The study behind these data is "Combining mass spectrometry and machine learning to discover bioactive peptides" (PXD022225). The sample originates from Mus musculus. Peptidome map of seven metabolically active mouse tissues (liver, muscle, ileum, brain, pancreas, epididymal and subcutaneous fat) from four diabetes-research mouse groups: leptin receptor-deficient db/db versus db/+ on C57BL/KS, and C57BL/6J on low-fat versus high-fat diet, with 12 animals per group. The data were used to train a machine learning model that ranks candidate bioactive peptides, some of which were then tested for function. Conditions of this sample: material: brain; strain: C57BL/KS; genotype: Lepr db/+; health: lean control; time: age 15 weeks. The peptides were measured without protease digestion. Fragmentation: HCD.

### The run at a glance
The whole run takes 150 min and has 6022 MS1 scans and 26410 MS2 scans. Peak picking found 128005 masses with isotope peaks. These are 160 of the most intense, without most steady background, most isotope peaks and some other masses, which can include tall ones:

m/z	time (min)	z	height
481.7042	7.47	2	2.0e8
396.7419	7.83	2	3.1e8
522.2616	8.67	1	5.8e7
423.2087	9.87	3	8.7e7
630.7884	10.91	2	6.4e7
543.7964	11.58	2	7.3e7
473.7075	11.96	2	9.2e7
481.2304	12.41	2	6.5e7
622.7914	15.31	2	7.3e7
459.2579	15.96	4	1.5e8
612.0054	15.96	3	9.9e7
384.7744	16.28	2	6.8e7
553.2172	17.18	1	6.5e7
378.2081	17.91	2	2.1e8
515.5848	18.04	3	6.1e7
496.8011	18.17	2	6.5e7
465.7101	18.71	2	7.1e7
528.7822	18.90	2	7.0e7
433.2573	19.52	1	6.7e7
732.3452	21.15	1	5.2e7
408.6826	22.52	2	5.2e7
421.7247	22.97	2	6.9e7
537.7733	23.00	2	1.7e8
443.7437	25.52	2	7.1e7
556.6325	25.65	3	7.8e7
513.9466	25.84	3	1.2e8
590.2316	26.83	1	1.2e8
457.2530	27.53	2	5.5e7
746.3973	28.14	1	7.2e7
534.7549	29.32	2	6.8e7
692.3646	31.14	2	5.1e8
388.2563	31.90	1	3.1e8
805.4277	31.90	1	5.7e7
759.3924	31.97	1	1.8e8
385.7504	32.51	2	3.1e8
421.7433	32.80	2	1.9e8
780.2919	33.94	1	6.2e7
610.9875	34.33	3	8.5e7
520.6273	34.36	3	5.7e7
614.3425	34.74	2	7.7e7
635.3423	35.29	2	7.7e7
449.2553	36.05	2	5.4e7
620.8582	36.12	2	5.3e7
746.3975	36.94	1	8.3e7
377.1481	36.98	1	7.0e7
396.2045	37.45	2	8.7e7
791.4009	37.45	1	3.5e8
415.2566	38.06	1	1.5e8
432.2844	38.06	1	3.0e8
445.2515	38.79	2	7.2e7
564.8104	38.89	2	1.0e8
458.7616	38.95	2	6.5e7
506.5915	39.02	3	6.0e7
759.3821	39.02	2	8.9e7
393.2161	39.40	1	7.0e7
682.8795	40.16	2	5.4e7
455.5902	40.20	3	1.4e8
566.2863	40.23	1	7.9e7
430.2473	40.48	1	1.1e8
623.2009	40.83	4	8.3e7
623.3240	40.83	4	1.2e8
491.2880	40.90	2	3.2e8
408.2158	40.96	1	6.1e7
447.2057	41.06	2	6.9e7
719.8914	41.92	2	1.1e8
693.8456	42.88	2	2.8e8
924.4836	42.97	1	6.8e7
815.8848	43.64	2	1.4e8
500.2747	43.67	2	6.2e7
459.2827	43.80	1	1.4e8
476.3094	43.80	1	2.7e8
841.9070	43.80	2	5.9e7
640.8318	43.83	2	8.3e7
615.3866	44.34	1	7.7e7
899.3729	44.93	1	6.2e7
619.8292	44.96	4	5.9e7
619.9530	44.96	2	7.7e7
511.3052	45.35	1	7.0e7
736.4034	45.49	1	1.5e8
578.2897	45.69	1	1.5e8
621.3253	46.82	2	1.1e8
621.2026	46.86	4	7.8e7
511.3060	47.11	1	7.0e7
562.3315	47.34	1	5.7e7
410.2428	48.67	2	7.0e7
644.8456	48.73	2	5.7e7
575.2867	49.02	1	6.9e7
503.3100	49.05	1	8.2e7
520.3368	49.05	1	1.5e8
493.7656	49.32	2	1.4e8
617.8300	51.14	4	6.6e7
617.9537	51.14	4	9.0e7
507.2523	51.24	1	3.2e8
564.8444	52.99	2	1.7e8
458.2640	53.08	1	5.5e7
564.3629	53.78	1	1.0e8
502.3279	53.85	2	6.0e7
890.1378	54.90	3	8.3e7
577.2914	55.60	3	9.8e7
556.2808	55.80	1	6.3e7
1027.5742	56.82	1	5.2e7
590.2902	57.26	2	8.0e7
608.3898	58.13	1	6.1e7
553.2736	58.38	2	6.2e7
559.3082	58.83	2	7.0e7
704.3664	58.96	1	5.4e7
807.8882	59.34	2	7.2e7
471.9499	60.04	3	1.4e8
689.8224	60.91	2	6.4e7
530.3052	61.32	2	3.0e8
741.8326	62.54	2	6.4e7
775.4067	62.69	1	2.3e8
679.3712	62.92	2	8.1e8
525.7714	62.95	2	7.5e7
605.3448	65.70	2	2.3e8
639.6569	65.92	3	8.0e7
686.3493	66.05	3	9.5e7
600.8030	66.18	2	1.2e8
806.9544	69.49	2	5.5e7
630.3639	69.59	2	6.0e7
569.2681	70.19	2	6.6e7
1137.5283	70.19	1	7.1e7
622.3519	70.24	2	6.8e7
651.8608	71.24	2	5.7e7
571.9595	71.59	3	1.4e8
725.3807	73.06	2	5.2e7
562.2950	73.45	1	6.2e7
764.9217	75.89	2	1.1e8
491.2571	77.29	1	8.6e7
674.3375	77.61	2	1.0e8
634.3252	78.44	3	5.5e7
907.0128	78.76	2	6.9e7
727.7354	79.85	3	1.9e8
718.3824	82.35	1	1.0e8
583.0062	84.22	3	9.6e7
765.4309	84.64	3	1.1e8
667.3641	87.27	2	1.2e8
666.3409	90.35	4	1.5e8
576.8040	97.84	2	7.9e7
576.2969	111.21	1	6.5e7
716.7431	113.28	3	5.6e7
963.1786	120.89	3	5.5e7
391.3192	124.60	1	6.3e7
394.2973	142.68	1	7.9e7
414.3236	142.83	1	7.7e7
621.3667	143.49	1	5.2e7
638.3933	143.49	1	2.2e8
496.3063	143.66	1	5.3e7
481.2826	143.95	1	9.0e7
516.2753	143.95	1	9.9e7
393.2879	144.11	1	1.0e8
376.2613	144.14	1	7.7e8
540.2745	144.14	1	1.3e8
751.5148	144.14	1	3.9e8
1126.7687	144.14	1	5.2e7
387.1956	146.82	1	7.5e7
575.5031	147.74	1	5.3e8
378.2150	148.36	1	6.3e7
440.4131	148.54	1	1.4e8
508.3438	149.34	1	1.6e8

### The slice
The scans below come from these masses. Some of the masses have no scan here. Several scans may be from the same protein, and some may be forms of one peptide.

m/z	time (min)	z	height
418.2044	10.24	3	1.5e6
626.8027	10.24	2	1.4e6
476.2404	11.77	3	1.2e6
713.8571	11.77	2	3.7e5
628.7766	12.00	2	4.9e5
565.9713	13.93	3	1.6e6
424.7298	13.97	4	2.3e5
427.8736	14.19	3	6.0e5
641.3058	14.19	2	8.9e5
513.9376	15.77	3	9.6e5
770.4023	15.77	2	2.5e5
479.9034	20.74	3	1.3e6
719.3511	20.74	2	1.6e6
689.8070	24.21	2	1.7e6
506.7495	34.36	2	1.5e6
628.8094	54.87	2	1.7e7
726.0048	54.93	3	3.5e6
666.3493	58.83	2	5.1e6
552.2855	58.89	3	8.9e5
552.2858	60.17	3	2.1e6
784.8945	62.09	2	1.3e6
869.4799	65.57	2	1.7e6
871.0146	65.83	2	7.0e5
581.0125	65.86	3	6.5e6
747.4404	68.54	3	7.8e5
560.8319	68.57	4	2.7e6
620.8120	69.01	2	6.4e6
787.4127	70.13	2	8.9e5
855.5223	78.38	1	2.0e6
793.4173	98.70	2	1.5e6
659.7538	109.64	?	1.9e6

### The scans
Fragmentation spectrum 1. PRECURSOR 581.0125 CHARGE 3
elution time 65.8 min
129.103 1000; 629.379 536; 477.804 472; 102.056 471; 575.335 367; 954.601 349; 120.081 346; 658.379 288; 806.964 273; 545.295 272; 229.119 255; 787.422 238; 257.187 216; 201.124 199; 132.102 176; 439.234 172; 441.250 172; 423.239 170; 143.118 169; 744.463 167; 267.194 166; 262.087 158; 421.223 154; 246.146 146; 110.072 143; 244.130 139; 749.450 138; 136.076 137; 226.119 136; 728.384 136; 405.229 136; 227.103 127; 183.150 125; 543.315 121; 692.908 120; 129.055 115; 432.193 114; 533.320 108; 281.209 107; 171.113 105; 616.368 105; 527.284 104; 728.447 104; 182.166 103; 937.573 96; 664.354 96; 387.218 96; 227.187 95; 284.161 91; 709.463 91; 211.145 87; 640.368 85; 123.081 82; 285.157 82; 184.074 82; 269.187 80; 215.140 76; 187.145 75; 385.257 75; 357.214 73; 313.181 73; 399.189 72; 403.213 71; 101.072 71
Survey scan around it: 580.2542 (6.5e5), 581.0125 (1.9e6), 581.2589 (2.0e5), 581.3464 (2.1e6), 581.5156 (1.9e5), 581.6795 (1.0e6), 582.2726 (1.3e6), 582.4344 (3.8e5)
Sequences that fit:
* KDLSTIEPLKKLENL (confidence 0.99)
Annotation: 477.804: y8²⁺, 102.056: imm. E, 575.335: precursor-NH3³⁺, 954.601: y8, 658.379: b6, 806.964: y14²⁺, 545.295: b5, 229.119: y2-NH3, 787.422: b7, 132.102: y1, 744.463: y6, 246.146: y2, 244.130: b2, 749.450: y13²⁺, 226.119: b2-H2O, 227.103: b2-NH3, 692.908: y12²⁺, 533.320: y9-H2O²⁺, 616.368: y5, 527.284: b5-H2O, 937.573: y8-NH3, 709.463: internal PLKKLE, 640.368: b6-H2O, 357.214: b3

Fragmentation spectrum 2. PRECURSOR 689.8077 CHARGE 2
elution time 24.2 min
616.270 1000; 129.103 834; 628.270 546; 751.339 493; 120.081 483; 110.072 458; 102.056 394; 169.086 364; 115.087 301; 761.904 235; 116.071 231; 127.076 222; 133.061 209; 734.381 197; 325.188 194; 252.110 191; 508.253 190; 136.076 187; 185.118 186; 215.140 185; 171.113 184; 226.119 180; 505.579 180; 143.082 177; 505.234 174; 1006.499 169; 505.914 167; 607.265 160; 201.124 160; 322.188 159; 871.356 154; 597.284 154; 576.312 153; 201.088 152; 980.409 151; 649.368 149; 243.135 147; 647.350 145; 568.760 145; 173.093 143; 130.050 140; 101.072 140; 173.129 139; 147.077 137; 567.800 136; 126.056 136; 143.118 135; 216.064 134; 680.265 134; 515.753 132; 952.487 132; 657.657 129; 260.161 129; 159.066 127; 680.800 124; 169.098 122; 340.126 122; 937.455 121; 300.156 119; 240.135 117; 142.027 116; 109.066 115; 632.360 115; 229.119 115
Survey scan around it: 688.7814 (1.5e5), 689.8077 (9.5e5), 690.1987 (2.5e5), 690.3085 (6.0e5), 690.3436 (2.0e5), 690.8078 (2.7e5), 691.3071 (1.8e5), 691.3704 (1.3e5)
Sequences that fit:
* (+42.01)-AERGGDGGEGERF (confidence 0.99)
Annotation: 628.270: b6, 751.339: y7, 120.081: imm. F, 102.056: imm. E, 508.253: y4, 607.265: b12²⁺, 322.188: y2, 871.356: b9, 980.409: y10, 568.760: y11²⁺, 680.800: precursor-H2O²⁺

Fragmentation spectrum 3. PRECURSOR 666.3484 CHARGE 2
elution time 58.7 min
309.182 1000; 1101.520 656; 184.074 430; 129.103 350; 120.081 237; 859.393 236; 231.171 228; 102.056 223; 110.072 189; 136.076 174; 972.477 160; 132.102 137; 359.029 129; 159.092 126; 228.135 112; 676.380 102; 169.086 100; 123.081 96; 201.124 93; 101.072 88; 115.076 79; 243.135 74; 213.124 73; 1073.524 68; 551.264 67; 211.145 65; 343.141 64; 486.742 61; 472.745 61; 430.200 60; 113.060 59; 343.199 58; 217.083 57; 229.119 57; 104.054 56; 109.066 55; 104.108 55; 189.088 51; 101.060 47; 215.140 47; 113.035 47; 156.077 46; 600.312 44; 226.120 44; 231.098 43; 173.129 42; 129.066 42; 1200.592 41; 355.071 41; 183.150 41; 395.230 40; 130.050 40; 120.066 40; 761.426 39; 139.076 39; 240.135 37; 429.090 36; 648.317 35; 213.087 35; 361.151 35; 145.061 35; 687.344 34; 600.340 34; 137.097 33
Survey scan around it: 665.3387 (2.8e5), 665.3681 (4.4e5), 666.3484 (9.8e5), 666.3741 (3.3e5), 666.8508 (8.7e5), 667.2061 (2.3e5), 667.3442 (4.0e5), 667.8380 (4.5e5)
Sequences that fit:
* SENRISGDLEVL (confidence 0.99)
Annotation: 1101.520: b10, 859.393: b8, 231.171: y2, 102.056: imm. E, 972.477: b9, 132.102: y1, 1073.524: a10, 551.264: b10²⁺, 486.742: b9²⁺, 430.200: b8²⁺, 217.083: b2, 189.088: a2, 600.312: b5, 1200.592: b11, 687.344: b6

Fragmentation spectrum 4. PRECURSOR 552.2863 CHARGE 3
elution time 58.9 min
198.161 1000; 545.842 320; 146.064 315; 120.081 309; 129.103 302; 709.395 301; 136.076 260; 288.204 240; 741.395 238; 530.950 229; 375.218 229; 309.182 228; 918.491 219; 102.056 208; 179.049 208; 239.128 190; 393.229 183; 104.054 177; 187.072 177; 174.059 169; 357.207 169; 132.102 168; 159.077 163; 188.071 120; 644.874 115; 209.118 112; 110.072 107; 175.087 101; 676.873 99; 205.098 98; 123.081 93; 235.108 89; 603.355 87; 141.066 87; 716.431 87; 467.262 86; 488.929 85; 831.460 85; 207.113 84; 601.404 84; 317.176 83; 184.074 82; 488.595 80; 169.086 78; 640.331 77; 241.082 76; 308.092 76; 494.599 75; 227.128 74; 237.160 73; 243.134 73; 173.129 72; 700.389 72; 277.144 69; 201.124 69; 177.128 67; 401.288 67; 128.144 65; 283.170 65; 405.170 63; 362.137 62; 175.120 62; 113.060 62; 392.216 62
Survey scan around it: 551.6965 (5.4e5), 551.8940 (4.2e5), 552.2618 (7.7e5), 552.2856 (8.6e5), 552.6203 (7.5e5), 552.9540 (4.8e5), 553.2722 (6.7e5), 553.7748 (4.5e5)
Sequences that fit:
* (+42.01)-MEM(+15.99)DKRIYLELR (confidence 0.99)
Annotation: 545.842: y8²⁺, 146.064: a1, 709.395: y11-CH4SO²⁺, 136.076: imm. Y, 288.204: y2, 741.395: y11²⁺, 530.950: precursor-CH4SO³⁺, 102.056: imm. E, 104.054: imm. M, 174.059: b1, 644.874: y10-CH4SO²⁺, 676.873: y10²⁺, 603.355: y9²⁺, 494.599: y11³⁺, 175.120: y1

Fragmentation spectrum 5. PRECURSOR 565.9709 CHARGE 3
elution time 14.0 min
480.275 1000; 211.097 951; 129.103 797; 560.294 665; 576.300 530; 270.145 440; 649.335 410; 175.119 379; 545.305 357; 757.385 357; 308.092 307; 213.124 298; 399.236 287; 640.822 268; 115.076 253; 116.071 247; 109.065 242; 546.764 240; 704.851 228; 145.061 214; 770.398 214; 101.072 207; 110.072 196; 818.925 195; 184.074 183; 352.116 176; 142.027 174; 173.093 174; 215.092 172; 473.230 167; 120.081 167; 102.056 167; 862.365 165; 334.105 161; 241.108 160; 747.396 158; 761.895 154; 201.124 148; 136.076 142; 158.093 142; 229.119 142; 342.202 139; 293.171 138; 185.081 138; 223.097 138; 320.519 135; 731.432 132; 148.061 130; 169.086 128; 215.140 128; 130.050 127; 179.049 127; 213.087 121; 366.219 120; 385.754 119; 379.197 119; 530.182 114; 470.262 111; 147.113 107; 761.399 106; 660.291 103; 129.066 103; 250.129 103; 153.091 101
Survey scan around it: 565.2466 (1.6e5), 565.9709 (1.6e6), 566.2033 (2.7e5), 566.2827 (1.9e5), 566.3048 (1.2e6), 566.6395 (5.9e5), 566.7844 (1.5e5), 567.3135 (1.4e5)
Sequences that fit:
* RLEQRQQPDEQLR (confidence 0.99)
Annotation: 560.294: precursor-NH3³⁺, 576.300: b9²⁺, 649.335: y10²⁺, 175.119: y1, 545.305: y4, 757.385: y6, 399.236: b3, 640.822: b10²⁺, 704.851: b11²⁺, 770.398: y12²⁺, 101.072: imm. Q, 102.056: imm. E, 761.895: b12²⁺ 13C, 158.093: y1-NH3, 342.202: b5²⁺, 379.197: y6²⁺, 470.262: b7²⁺, 761.399: b12²⁺

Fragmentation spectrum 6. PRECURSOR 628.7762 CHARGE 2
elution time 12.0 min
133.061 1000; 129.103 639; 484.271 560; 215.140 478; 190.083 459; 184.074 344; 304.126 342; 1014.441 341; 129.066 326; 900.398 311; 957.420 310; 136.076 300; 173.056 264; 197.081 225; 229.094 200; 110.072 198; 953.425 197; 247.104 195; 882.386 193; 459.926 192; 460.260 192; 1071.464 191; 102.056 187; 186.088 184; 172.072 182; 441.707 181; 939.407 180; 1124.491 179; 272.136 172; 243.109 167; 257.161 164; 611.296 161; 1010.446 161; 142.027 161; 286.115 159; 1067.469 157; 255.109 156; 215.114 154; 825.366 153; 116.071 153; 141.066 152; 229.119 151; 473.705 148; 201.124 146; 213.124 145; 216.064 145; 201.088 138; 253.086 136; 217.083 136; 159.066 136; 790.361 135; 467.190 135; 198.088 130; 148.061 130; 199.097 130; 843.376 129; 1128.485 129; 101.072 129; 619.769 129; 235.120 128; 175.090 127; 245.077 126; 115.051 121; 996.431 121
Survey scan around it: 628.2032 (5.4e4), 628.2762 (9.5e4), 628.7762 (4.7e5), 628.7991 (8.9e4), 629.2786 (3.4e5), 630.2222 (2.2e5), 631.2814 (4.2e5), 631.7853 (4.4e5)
Sequences that fit:
* AGGGGGGGRYYGGGN (confidence 0.99)
Annotation: 133.061: y1, 190.083: y2, 304.126: y4, 1014.441: y11, 129.066: b2, 900.398: y9, 957.420: y10, 136.076: imm. Y, 173.056: y2-NH3, 229.094: y3-H2O, 953.425: b11, 247.104: y3, 1071.464: y12, 186.088: b3, 172.072: y2-H2O, 1124.491: b14, 243.109: b4, 1010.446: b12, 286.115: y4-H2O, 1067.469: b13, 215.114: a4, 790.361: b10, 467.190: y5, 843.376: y8, 1128.485: y13, 101.072: a2, 619.769: precursor-H2O²⁺, 115.051: y1-H2O

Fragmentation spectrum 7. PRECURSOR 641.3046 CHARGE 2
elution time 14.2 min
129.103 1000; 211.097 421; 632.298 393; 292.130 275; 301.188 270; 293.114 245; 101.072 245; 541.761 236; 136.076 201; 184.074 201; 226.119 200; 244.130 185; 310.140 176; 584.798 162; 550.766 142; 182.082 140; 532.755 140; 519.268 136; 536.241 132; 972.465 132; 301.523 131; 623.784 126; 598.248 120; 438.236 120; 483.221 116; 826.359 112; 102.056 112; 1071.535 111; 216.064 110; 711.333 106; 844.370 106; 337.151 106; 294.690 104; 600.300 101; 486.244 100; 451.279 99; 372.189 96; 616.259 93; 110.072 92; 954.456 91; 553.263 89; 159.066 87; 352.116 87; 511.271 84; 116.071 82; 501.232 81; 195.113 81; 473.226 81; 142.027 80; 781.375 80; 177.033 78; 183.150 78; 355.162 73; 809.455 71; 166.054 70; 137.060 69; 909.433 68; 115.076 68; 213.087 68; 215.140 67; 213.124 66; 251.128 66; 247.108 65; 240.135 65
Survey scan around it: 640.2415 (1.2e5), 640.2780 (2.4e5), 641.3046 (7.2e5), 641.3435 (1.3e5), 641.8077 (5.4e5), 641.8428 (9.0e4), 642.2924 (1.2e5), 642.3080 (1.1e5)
Sequences that fit:
* EDKQDIDKQY (confidence 0.99)
Annotation: 632.298: precursor-H2O²⁺, 292.130: y2-H2O, 293.114: y2-NH3, 101.072: imm. Q, 541.761: b9-H2O²⁺, 136.076: imm. Y, 310.140: y2, 550.766: b9²⁺, 182.082: y1, 519.268: y8²⁺, 536.241: y4-NH3, 972.465: b8, 598.248: b5-H2O, 438.236: y3, 483.221: b4-H2O, 826.359: b7-H2O, 102.056: a1, 711.333: b6-H2O, 844.370: b7, 372.189: internal DKQ, 616.259: b5, 954.456: b8-H2O, 553.263: y4, 501.232: b4, 781.375: y6, 355.162: b3-H2O, 909.433: y7

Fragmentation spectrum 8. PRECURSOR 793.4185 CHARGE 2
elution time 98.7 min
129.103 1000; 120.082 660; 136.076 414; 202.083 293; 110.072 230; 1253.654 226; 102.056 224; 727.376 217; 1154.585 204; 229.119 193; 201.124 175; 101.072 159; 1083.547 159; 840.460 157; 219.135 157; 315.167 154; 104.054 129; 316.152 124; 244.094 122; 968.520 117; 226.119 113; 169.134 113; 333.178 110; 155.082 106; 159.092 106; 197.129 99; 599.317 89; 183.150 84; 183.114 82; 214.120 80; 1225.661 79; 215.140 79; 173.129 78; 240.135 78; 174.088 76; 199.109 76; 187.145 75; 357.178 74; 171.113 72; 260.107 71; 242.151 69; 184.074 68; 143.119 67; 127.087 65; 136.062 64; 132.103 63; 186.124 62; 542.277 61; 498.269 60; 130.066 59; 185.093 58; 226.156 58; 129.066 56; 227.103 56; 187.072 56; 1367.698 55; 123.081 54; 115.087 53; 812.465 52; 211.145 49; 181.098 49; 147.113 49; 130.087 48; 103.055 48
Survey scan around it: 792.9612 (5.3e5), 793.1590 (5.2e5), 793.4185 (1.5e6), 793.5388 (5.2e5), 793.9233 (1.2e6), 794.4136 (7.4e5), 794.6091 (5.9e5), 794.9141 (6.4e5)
Sequences that fit:
* (+42.01)-ADRLTQLQDAVNSL (confidence 0.99)
Annotation: 1253.654: b11, 727.376: b6, 1154.585: b10, 201.124: y2-H2O, 101.072: imm. Q, 1083.547: b9, 840.460: b7, 219.135: y2, 315.167: y3-H2O, 316.152: y3-NH3, 968.520: b8, 333.178: y3, 599.317: b5, 1225.661: a11, 357.178: internal LQD, 132.103: y1, 542.277: b9²⁺, 498.269: b4, 1367.698: b12, 812.465: a7

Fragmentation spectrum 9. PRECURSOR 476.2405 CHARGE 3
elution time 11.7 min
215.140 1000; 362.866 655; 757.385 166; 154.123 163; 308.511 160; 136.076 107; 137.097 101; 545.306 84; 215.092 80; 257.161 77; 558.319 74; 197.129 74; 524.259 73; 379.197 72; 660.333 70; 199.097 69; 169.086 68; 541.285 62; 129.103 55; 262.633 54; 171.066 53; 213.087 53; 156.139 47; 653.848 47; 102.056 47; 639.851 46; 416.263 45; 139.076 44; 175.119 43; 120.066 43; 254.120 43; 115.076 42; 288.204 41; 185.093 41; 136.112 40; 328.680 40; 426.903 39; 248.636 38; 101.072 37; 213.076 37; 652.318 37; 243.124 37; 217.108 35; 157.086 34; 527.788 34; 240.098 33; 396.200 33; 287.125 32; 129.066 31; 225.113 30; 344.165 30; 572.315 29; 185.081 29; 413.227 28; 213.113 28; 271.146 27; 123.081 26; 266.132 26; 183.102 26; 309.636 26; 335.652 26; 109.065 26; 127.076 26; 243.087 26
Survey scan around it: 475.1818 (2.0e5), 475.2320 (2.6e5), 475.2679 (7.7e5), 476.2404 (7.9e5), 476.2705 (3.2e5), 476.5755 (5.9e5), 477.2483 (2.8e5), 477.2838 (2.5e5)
Compared with scan 5, the neutral mass is about 269.19 Da lighter. Shared peaks include that scan's y1, y4, y6 and y6²⁺.
Sequences that fit:
* EQRQQPDEQLR (confidence 0.99)
Annotation: 757.385: y6, 545.306: y4, 524.259: b4-H2O, 379.197: y6²⁺, 660.333: y5, 199.097: b3-NH3²⁺, 262.633: b4-H2O²⁺, 102.056: a1, 416.263: y3, 175.119: y1, 288.204: y2, 101.072: imm. Q, 652.318: b5-H2O, 240.098: b2-H2O, 396.200: b3-H2O

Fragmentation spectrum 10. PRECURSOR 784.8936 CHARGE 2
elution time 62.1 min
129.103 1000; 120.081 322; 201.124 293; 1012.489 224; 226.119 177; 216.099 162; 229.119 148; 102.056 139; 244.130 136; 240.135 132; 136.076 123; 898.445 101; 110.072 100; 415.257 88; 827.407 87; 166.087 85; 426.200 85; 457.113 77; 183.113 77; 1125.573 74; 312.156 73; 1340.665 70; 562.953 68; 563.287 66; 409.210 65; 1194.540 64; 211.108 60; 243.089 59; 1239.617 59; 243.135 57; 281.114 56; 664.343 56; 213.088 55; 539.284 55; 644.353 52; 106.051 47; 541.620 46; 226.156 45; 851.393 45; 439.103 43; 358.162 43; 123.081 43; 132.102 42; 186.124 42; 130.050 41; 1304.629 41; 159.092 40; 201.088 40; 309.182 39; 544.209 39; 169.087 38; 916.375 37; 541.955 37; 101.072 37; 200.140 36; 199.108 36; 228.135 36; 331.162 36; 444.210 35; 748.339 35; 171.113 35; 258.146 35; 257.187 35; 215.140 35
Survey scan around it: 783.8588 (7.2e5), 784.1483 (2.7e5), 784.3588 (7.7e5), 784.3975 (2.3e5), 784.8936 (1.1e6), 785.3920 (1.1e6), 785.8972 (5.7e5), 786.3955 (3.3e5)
Sequences that fit:
* EVTNLNAYRENVF (confidence 0.99)
Annotation: 120.081: imm. F, 201.124: a2, 1012.489: y8, 229.119: b2, 102.056: a1, 136.076: imm. Y, 898.445: y7, 827.407: y6, 166.087: y1, 426.200: b4-H2O, 1125.573: y9, 312.156: b3-H2O, 1340.665: y11, 563.287: y9²⁺, 211.108: b2-H2O, 1239.617: y10, 664.343: y5, 539.284: b5-H2O, 1304.629: b11, 444.210: b4

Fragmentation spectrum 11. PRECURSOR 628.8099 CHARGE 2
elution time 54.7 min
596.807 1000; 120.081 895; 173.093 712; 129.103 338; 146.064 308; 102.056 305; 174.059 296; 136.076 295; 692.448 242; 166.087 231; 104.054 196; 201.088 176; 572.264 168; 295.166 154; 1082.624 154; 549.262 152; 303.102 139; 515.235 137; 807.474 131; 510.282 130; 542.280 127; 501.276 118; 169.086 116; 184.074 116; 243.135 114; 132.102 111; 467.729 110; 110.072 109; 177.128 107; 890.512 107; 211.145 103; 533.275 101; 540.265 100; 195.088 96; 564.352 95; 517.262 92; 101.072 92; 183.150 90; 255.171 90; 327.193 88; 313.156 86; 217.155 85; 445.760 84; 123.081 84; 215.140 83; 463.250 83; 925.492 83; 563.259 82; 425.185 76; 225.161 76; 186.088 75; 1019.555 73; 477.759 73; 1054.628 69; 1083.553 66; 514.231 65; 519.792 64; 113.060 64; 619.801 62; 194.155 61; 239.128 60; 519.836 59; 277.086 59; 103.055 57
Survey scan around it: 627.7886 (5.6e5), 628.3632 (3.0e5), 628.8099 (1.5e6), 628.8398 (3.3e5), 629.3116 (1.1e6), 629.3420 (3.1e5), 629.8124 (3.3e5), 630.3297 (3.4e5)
Against scan 4, this peptide measures about 398.23 Da lighter. Shared peaks include scan 4's b1. Shifted by that mass, divided by the ion's charge: scan 4's y10²⁺ to 477.759 (y7²⁺ here), y11²⁺ to 542.280 (y8²⁺ here).
Sequences that fit:
* (+42.01)-MEM(+15.99)DKRIYL (confidence 0.99)
Annotation: 596.807: precursor-CH4SO²⁺, 146.064: a1, 102.056: imm. E, 174.059: b1, 136.076: imm. Y, 692.448: y5, 104.054: imm. M, 295.166: y2, 303.102: b2, 807.474: y6, 510.282: y8-CH4SO²⁺, 542.280: y8²⁺, 132.102: y1, 890.512: y7-CH4SO, 533.275: y8-H2O²⁺, 564.352: y4, 445.760: y7-CH4SO²⁺, 563.259: b8²⁺, 425.185: b6²⁺, 1019.555: y8-CH4SO, 477.759: y7²⁺, 1083.553: y8, 619.801: precursor-H2O²⁺

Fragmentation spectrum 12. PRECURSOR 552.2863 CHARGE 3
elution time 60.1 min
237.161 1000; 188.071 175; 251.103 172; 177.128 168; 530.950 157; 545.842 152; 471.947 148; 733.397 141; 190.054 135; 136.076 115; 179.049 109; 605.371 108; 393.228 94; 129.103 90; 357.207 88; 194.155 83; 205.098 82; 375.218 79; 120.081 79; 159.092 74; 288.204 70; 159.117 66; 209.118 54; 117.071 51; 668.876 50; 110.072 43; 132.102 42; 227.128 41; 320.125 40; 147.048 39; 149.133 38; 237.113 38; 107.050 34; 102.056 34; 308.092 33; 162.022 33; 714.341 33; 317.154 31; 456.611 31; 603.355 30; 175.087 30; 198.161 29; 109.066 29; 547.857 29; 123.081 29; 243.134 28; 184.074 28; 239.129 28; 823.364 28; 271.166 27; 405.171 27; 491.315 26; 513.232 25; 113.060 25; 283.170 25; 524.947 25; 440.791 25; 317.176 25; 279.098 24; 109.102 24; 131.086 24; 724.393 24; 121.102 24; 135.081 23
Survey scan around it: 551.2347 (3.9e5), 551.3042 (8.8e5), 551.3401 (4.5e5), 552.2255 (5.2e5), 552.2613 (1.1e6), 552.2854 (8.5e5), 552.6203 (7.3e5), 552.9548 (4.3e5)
Same precursor as scan 4. A modification may sit on another residue here, which would move the fragments between the two sites. The peaks in common include that scan's y2, y8²⁺ and y9²⁺.
Sequences that fit:
* (+42.01)-M(+15.99)EMDKRIYLELR (confidence 0.90)
Annotation: 530.950: precursor-CH4SO³⁺, 545.842: y8²⁺, 733.397: y11²⁺, 190.054: b1, 136.076: imm. Y, 288.204: y2, 668.876: y10²⁺, 102.056: imm. E, 603.355: y9²⁺, 724.393: y11-H2O²⁺

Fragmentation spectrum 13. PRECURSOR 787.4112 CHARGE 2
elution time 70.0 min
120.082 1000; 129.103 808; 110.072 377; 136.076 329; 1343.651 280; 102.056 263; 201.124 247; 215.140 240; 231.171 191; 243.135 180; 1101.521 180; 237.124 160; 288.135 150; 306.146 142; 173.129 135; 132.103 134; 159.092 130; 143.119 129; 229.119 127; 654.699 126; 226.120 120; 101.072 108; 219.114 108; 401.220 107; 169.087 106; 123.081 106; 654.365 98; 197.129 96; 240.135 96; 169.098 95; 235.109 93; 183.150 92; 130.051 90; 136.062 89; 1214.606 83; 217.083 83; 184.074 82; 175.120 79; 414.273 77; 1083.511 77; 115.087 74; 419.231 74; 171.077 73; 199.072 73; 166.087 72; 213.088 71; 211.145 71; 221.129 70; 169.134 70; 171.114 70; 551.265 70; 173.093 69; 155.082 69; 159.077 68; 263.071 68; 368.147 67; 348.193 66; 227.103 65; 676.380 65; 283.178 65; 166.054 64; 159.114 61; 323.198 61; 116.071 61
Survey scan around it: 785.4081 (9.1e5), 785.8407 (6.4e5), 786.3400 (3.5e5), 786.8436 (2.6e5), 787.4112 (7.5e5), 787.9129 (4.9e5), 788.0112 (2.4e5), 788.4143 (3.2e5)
Against scan 3, this peptide measures about 242.13 Da heavier. The peaks in common include scan 3's y1 and y2. Shifted by that mass, divided by the ion's charge: that scan's b8 to 1101.521 (b10 here), b8²⁺ to 551.265 (b10²⁺ here), b9 to 1214.606 (b11 here), b10 to 1343.651 (b12 here).
Sequences that fit:
* ELSENRISGDLEVL (confidence 0.90)
Annotation: 1343.651: b12, 102.056: a1, 215.140: a2, 231.171: y2, 243.135: b2, 1101.521: b10, 132.103: y1, 1214.606: b11, 1083.511: b10-H2O, 551.265: b10²⁺

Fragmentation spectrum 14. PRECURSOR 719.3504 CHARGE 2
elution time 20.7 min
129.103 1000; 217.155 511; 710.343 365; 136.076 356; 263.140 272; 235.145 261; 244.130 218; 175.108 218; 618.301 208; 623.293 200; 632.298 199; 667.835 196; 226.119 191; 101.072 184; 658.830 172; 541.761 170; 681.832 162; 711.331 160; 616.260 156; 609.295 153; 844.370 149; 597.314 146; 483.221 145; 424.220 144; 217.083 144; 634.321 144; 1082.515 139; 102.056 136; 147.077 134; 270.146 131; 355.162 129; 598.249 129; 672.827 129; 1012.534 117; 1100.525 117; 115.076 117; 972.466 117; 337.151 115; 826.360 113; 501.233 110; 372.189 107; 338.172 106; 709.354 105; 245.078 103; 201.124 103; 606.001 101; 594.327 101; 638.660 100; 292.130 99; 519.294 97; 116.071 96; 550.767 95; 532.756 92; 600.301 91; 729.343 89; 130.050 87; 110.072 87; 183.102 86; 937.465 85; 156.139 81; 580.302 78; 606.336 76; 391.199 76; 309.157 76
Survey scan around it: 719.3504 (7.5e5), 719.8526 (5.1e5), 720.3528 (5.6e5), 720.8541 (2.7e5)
Compared with scan 7, this peptide measures about 156.09 Da heavier. Shared peaks include that scan's b4, b5, b7, b8 and b9²⁺. Shifted by that mass, divided by the ion's charge: that scan's y1 to 338.172 (y3 here), y3 to 594.327 (y5 here), y4 to 709.354 (y6 here), y6 to 937.465 (y8 here), y8²⁺ to 597.314 (y10²⁺ here).
Sequences that fit:
* EDKQDIDKQYVG (confidence 0.99)
Annotation: 710.343: precursor-H2O²⁺, 136.076: imm. Y, 263.140: internal YV, 235.145: internal YV-CO, 244.130: internal DK, 175.108: y2, 623.293: b10-H2O²⁺, 632.298: b10²⁺, 101.072: imm. Q, 541.761: b9-H2O²⁺, 681.832: b11²⁺, 711.331: b6-H2O, 616.260: b5, 844.370: b7, 597.314: y10²⁺, 483.221: b4-H2O, 217.083: a2, 1082.515: b9-H2O, 102.056: a1, 355.162: b3-H2O, 598.249: b5-H2O, 672.827: b11-H2O²⁺, 1100.525: b9, 972.466: b8, 826.360: b7-H2O, 501.233: b4, 372.189: internal DKQ, 338.172: y3, 709.354: y6, 245.078: b2, 594.327: y5, 292.130: internal QY, 519.294: internal KQYV, 550.767: b9²⁺, 729.343: b6, 937.465: y8, 391.199: internal QYV

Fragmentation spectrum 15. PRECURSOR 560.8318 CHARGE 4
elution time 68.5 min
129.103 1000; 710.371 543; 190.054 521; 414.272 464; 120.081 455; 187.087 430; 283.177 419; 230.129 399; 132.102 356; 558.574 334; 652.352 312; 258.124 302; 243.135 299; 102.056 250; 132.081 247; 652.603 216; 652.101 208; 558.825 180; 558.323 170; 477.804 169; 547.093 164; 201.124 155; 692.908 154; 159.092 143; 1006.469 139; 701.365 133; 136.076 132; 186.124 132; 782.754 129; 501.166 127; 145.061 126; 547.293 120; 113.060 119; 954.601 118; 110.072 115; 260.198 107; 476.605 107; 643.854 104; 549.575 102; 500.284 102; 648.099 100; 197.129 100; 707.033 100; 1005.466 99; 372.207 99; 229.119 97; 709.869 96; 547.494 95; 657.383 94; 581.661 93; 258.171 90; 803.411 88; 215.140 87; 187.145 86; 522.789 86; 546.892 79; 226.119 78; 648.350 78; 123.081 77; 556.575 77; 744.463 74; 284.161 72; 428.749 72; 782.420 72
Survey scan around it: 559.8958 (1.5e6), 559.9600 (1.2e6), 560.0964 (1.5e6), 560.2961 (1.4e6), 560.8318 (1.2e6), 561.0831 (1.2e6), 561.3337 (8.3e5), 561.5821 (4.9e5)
Relative to scan 1, this peptide measures about 499.28 Da heavier. Recurring here: scan 1's y1, y6, y8, y8²⁺ and y12²⁺.
Sequences that fit:
* SGNKIKDLSTIEPLKKLENL (confidence 0.90)
Annotation: 132.102: y1, 102.056: imm. E, 477.804: y8²⁺, 692.908: y12²⁺, 145.061: b2, 954.601: y8, 643.854: b12²⁺, 500.284: b5, 372.207: b7²⁺, 229.119: y2-NH3, 522.789: b10²⁺, 556.575: precursor-NH3⁴⁺, 744.463: y6, 428.749: b8²⁺

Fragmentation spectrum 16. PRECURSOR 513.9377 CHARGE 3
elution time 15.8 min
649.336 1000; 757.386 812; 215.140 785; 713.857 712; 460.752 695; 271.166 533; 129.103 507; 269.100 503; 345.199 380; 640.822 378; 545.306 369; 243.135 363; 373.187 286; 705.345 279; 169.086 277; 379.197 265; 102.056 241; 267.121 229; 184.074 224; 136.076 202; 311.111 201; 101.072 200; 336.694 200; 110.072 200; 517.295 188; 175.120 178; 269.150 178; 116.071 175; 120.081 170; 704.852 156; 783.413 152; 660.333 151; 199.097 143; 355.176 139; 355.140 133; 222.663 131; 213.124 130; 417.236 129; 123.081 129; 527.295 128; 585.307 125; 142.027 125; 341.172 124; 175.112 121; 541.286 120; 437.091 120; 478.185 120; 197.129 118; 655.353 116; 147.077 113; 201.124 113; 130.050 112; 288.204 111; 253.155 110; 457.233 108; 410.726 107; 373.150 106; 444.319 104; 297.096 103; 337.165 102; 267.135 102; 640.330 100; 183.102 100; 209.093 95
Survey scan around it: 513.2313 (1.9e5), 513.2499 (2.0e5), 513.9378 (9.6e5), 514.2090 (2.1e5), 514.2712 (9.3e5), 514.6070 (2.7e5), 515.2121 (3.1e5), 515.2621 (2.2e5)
Relative to scan 9, the neutral mass is about 113.09 Da heavier. Shared peaks include that scan's y1, y2, y4, y5, y6 and y6²⁺.
Sequences that fit:
* LEQRQQPDEQLR (confidence 0.99)
Annotation: 649.336: y10²⁺, 757.386: y6, 215.140: a2, 713.857: y11²⁺, 640.822: y10-NH3²⁺, 545.306: y4, 243.135: b2, 705.345: y11-NH3²⁺, 379.197: y6²⁺, 102.056: imm. E, 101.072: imm. Q, 175.120: y1, 704.852: y11-H2O²⁺, 783.413: b6, 660.333: y5, 527.295: b4, 585.307: y9²⁺, 541.286: internal QRQQ, 655.353: b5, 288.204: y2, 640.330: y10-H2O²⁺

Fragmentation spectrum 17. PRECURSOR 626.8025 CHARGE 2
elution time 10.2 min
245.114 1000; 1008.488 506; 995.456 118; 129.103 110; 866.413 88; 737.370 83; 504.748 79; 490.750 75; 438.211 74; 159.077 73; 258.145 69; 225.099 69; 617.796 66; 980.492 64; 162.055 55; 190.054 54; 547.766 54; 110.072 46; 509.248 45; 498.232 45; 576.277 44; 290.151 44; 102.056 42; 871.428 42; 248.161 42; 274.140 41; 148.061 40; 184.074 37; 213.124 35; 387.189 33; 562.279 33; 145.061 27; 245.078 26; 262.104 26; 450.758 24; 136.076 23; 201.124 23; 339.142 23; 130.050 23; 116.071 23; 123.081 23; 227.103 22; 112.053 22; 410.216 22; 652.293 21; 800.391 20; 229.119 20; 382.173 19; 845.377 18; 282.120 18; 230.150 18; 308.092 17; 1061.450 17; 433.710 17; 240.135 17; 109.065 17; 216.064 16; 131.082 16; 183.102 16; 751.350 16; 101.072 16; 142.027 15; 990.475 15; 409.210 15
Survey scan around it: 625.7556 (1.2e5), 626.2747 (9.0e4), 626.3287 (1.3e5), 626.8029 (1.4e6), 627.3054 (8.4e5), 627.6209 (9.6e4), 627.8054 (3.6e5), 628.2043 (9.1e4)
Sequences that fit:
* TGVEEGARAHPE (confidence 0.99)
Annotation: 245.114: y2, 1008.488: b10, 995.456: y9, 866.413: y8, 737.370: y7, 504.748: b10²⁺, 159.077: b2, 258.145: b3, 617.796: precursor-H2O²⁺, 980.492: a10, 547.766: y10²⁺, 110.072: imm. H, 498.232: y9²⁺, 576.277: y11²⁺, 102.056: imm. E, 871.428: b9, 148.061: y1, 387.189: b4, 201.124: internal VE-CO, 130.050: y1-H2O, 227.103: y2-H2O, 800.391: b8, 229.119: internal VE, 382.173: y3, 230.150: a3, 433.710: y8²⁺, 240.135: b3-H2O, 131.082: a2, 990.475: b10-H2O

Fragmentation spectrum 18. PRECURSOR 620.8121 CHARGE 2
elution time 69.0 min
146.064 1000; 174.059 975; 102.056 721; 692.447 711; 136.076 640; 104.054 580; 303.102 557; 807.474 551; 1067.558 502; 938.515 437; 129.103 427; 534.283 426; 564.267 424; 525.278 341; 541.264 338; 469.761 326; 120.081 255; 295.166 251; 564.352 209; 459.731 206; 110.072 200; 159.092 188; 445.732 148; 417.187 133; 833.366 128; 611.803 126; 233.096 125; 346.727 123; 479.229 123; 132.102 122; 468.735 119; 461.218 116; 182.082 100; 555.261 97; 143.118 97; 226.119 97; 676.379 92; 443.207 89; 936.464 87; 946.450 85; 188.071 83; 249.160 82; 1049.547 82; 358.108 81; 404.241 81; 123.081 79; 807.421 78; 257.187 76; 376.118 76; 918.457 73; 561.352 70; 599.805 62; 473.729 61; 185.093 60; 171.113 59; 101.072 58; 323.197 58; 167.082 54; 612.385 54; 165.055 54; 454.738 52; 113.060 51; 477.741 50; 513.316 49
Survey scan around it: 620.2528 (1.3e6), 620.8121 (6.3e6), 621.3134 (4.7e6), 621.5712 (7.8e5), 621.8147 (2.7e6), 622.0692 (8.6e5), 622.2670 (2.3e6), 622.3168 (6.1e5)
Compared with scan 11, this peptide measures about 16.00 Da lighter. Shared peaks include scan 11's b1, b2, y1, y2, y4, y5 and y6. Shifted by that mass, divided by the ion's charge: that scan's b6²⁺ to 417.187, b8²⁺ to 555.261, y7²⁺ to 469.761, y8 to 1067.558, y8²⁺ to 534.283.
Sequences that fit:
* (+42.01)-MEMDKRIYL (confidence 0.99)
Annotation: 146.064: a1, 174.059: b1, 102.056: imm. E, 692.447: y5, 136.076: imm. Y, 104.054: imm. M, 303.102: b2, 807.474: y6, 1067.558: y8, 938.515: y7, 534.283: y8²⁺, 525.278: y8-H2O²⁺, 469.761: y7²⁺, 295.166: y2, 564.352: y4, 417.187: b6²⁺, 833.366: b6, 611.803: precursor-H2O²⁺, 346.727: y5²⁺, 132.102: y1, 555.261: b8²⁺, 946.450: b7, 1049.547: y8-H2O, 358.108: internal EMD-H2O, 404.241: y6²⁺, 376.118: internal EMD, 918.457: a7, 561.352: internal KRIY, 473.729: b7²⁺, 513.316: internal DKRI

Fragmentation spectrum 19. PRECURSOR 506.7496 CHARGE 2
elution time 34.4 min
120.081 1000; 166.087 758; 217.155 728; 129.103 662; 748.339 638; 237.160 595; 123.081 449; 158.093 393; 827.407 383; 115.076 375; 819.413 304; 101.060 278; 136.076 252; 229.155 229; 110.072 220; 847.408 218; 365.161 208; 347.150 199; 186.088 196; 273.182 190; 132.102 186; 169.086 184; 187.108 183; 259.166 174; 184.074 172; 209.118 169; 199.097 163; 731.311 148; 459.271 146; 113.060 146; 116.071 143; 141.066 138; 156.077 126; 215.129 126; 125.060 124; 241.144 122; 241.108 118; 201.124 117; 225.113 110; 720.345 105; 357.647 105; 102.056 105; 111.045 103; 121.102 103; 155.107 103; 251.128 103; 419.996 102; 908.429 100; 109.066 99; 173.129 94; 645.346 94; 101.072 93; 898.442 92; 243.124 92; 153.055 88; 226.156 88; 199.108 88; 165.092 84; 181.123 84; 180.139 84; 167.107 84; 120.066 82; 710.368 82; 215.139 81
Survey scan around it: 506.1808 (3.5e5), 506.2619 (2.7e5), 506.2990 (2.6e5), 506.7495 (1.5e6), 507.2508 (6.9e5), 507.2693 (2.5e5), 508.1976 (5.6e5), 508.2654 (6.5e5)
Compared with scan 10, this peptide measures about 556.29 Da lighter. Shared peaks include that scan's y1, y6 and y7. Moved by the same mass: that scan's b11 to 748.339 (b6 here).
Sequences that fit:
* NAYRENVF (confidence 0.98)
Annotation: 120.081: imm. F, 166.087: y1, 748.339: b6, 158.093: a2, 827.407: y6, 819.413: a7, 136.076: imm. Y, 847.408: b7, 186.088: b2, 731.311: b6-NH3, 720.345: a6, 102.056: imm. E, 898.442: y7

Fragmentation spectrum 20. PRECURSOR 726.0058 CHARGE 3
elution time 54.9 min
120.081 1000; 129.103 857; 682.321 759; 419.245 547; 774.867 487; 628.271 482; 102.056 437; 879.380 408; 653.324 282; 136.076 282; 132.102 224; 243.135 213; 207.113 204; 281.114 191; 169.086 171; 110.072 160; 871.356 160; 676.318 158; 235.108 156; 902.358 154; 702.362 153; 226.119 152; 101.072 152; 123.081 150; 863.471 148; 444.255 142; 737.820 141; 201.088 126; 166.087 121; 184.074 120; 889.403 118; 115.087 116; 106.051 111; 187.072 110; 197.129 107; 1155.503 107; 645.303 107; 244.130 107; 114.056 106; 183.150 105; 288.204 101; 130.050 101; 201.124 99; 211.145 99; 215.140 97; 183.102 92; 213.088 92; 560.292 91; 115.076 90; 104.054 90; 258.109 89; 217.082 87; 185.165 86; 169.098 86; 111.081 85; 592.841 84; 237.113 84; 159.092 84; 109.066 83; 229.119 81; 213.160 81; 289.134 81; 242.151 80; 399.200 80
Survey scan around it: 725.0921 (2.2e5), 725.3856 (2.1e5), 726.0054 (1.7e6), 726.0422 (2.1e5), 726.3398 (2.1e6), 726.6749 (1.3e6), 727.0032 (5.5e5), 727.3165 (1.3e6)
Sequences that fit:
* (+42.01)-AERGGDGGEGERFNPGELRM (confidence 0.90)
Annotation: 120.081: imm. F, 419.245: y3, 774.867: y14²⁺, 628.271: b6, 102.056: imm. E, 879.380: b17²⁺, 653.324: y11²⁺, 871.356: b9, 702.362: y6, 737.820: b14²⁺, 889.403: y17²⁺, 645.303: y18³⁺, 114.056: b1, 560.292: y9²⁺, 104.054: imm. M, 289.134: y2-NH3, 399.200: b3

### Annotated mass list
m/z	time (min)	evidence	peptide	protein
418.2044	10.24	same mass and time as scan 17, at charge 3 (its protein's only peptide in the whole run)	TGVEEGARAHPE	Adam10 (rests on one peptide)
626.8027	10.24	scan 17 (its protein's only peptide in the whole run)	TGVEEGARAHPE	Adam10 (rests on one peptide)
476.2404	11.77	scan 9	EQRQQPDEQLR	Hnrnpl
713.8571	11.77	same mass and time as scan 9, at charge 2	EQRQQPDEQLR	Hnrnpl
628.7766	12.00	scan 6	AGGGGGGGRYYGGGN	Hnrnpl
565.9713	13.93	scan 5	RLEQRQQPDEQLR	Hnrnpl
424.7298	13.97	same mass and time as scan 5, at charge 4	RLEQRQQPDEQLR	Hnrnpl
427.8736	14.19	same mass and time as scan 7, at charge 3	EDKQDIDKQY	Septin5
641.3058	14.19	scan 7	EDKQDIDKQY	Septin5
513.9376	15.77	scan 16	LEQRQQPDEQLR	Hnrnpl
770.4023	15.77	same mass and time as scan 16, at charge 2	LEQRQQPDEQLR	Hnrnpl
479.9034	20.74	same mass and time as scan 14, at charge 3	EDKQDIDKQYVG	Septin5
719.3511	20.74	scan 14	EDKQDIDKQYVG	Septin5
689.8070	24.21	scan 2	(+42.01)-AERGGDGGEGERF	Tcerg1
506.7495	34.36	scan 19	NAYRENVF	Anp32a
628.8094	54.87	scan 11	(+42.01)-MEM(+15.99)DKRIYL	Anp32a
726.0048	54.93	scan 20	(+42.01)-AERGGDGGEGERFNPGELRM	Tcerg1
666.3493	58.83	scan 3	SENRISGDLEVL	Anp32a (or a close relative)
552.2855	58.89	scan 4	(+42.01)-MEM(+15.99)DKRIYLELR	Anp32a
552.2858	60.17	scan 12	(+42.01)-M(+15.99)EMDKRIYLELR	Anp32a
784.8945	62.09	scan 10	EVTNLNAYRENVF	Anp32a
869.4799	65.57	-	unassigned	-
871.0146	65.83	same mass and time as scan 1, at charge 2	KDLSTIEPLKKLENL	Anp32a
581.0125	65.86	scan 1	KDLSTIEPLKKLENL	Anp32a
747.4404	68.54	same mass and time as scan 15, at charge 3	SGNKIKDLSTIEPLKKLENL	Anp32a
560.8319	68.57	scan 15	SGNKIKDLSTIEPLKKLENL	Anp32a
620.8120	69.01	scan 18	(+42.01)-MEMDKRIYL	Anp32a
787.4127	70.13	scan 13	ELSENRISGDLEVL	Anp32a (or a close relative)
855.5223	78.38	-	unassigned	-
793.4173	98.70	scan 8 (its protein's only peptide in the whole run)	(+42.01)-ADRLTQLQDAVNSL	Med21 (rests on one peptide)
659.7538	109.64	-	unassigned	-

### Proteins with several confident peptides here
- Scans 1, 3, 4, 10, 11, 12, 13, 15, 18 and 19: 8 peptides of Acidic leucine-rich nuclear phosphoprotein 32 family member A (Anp32a, O35381). These scans cover residues 1-12, 70-83, 96-115 and 124-136 of its 247 residues. 2 of the peptides could also come from a close relative.
- Scans 2 and 20: 2 peptides of Transcription elongation regulator 1 (Tcerg1, Q8CGF7). These scans cover residues 2-21 of its 1100 residues.
- Scans 5, 6, 9 and 16: 4 peptides of Heterogeneous nuclear ribonucleoprotein L (Hnrnpl, Q8R081). These scans cover residues 15-27 and 38-52 of its 586 residues.
- Scans 7 and 14: 2 peptides of Septin-5 (Septin5, Q9Z2Q6). These scans cover residues 15-26 of its 369 residues.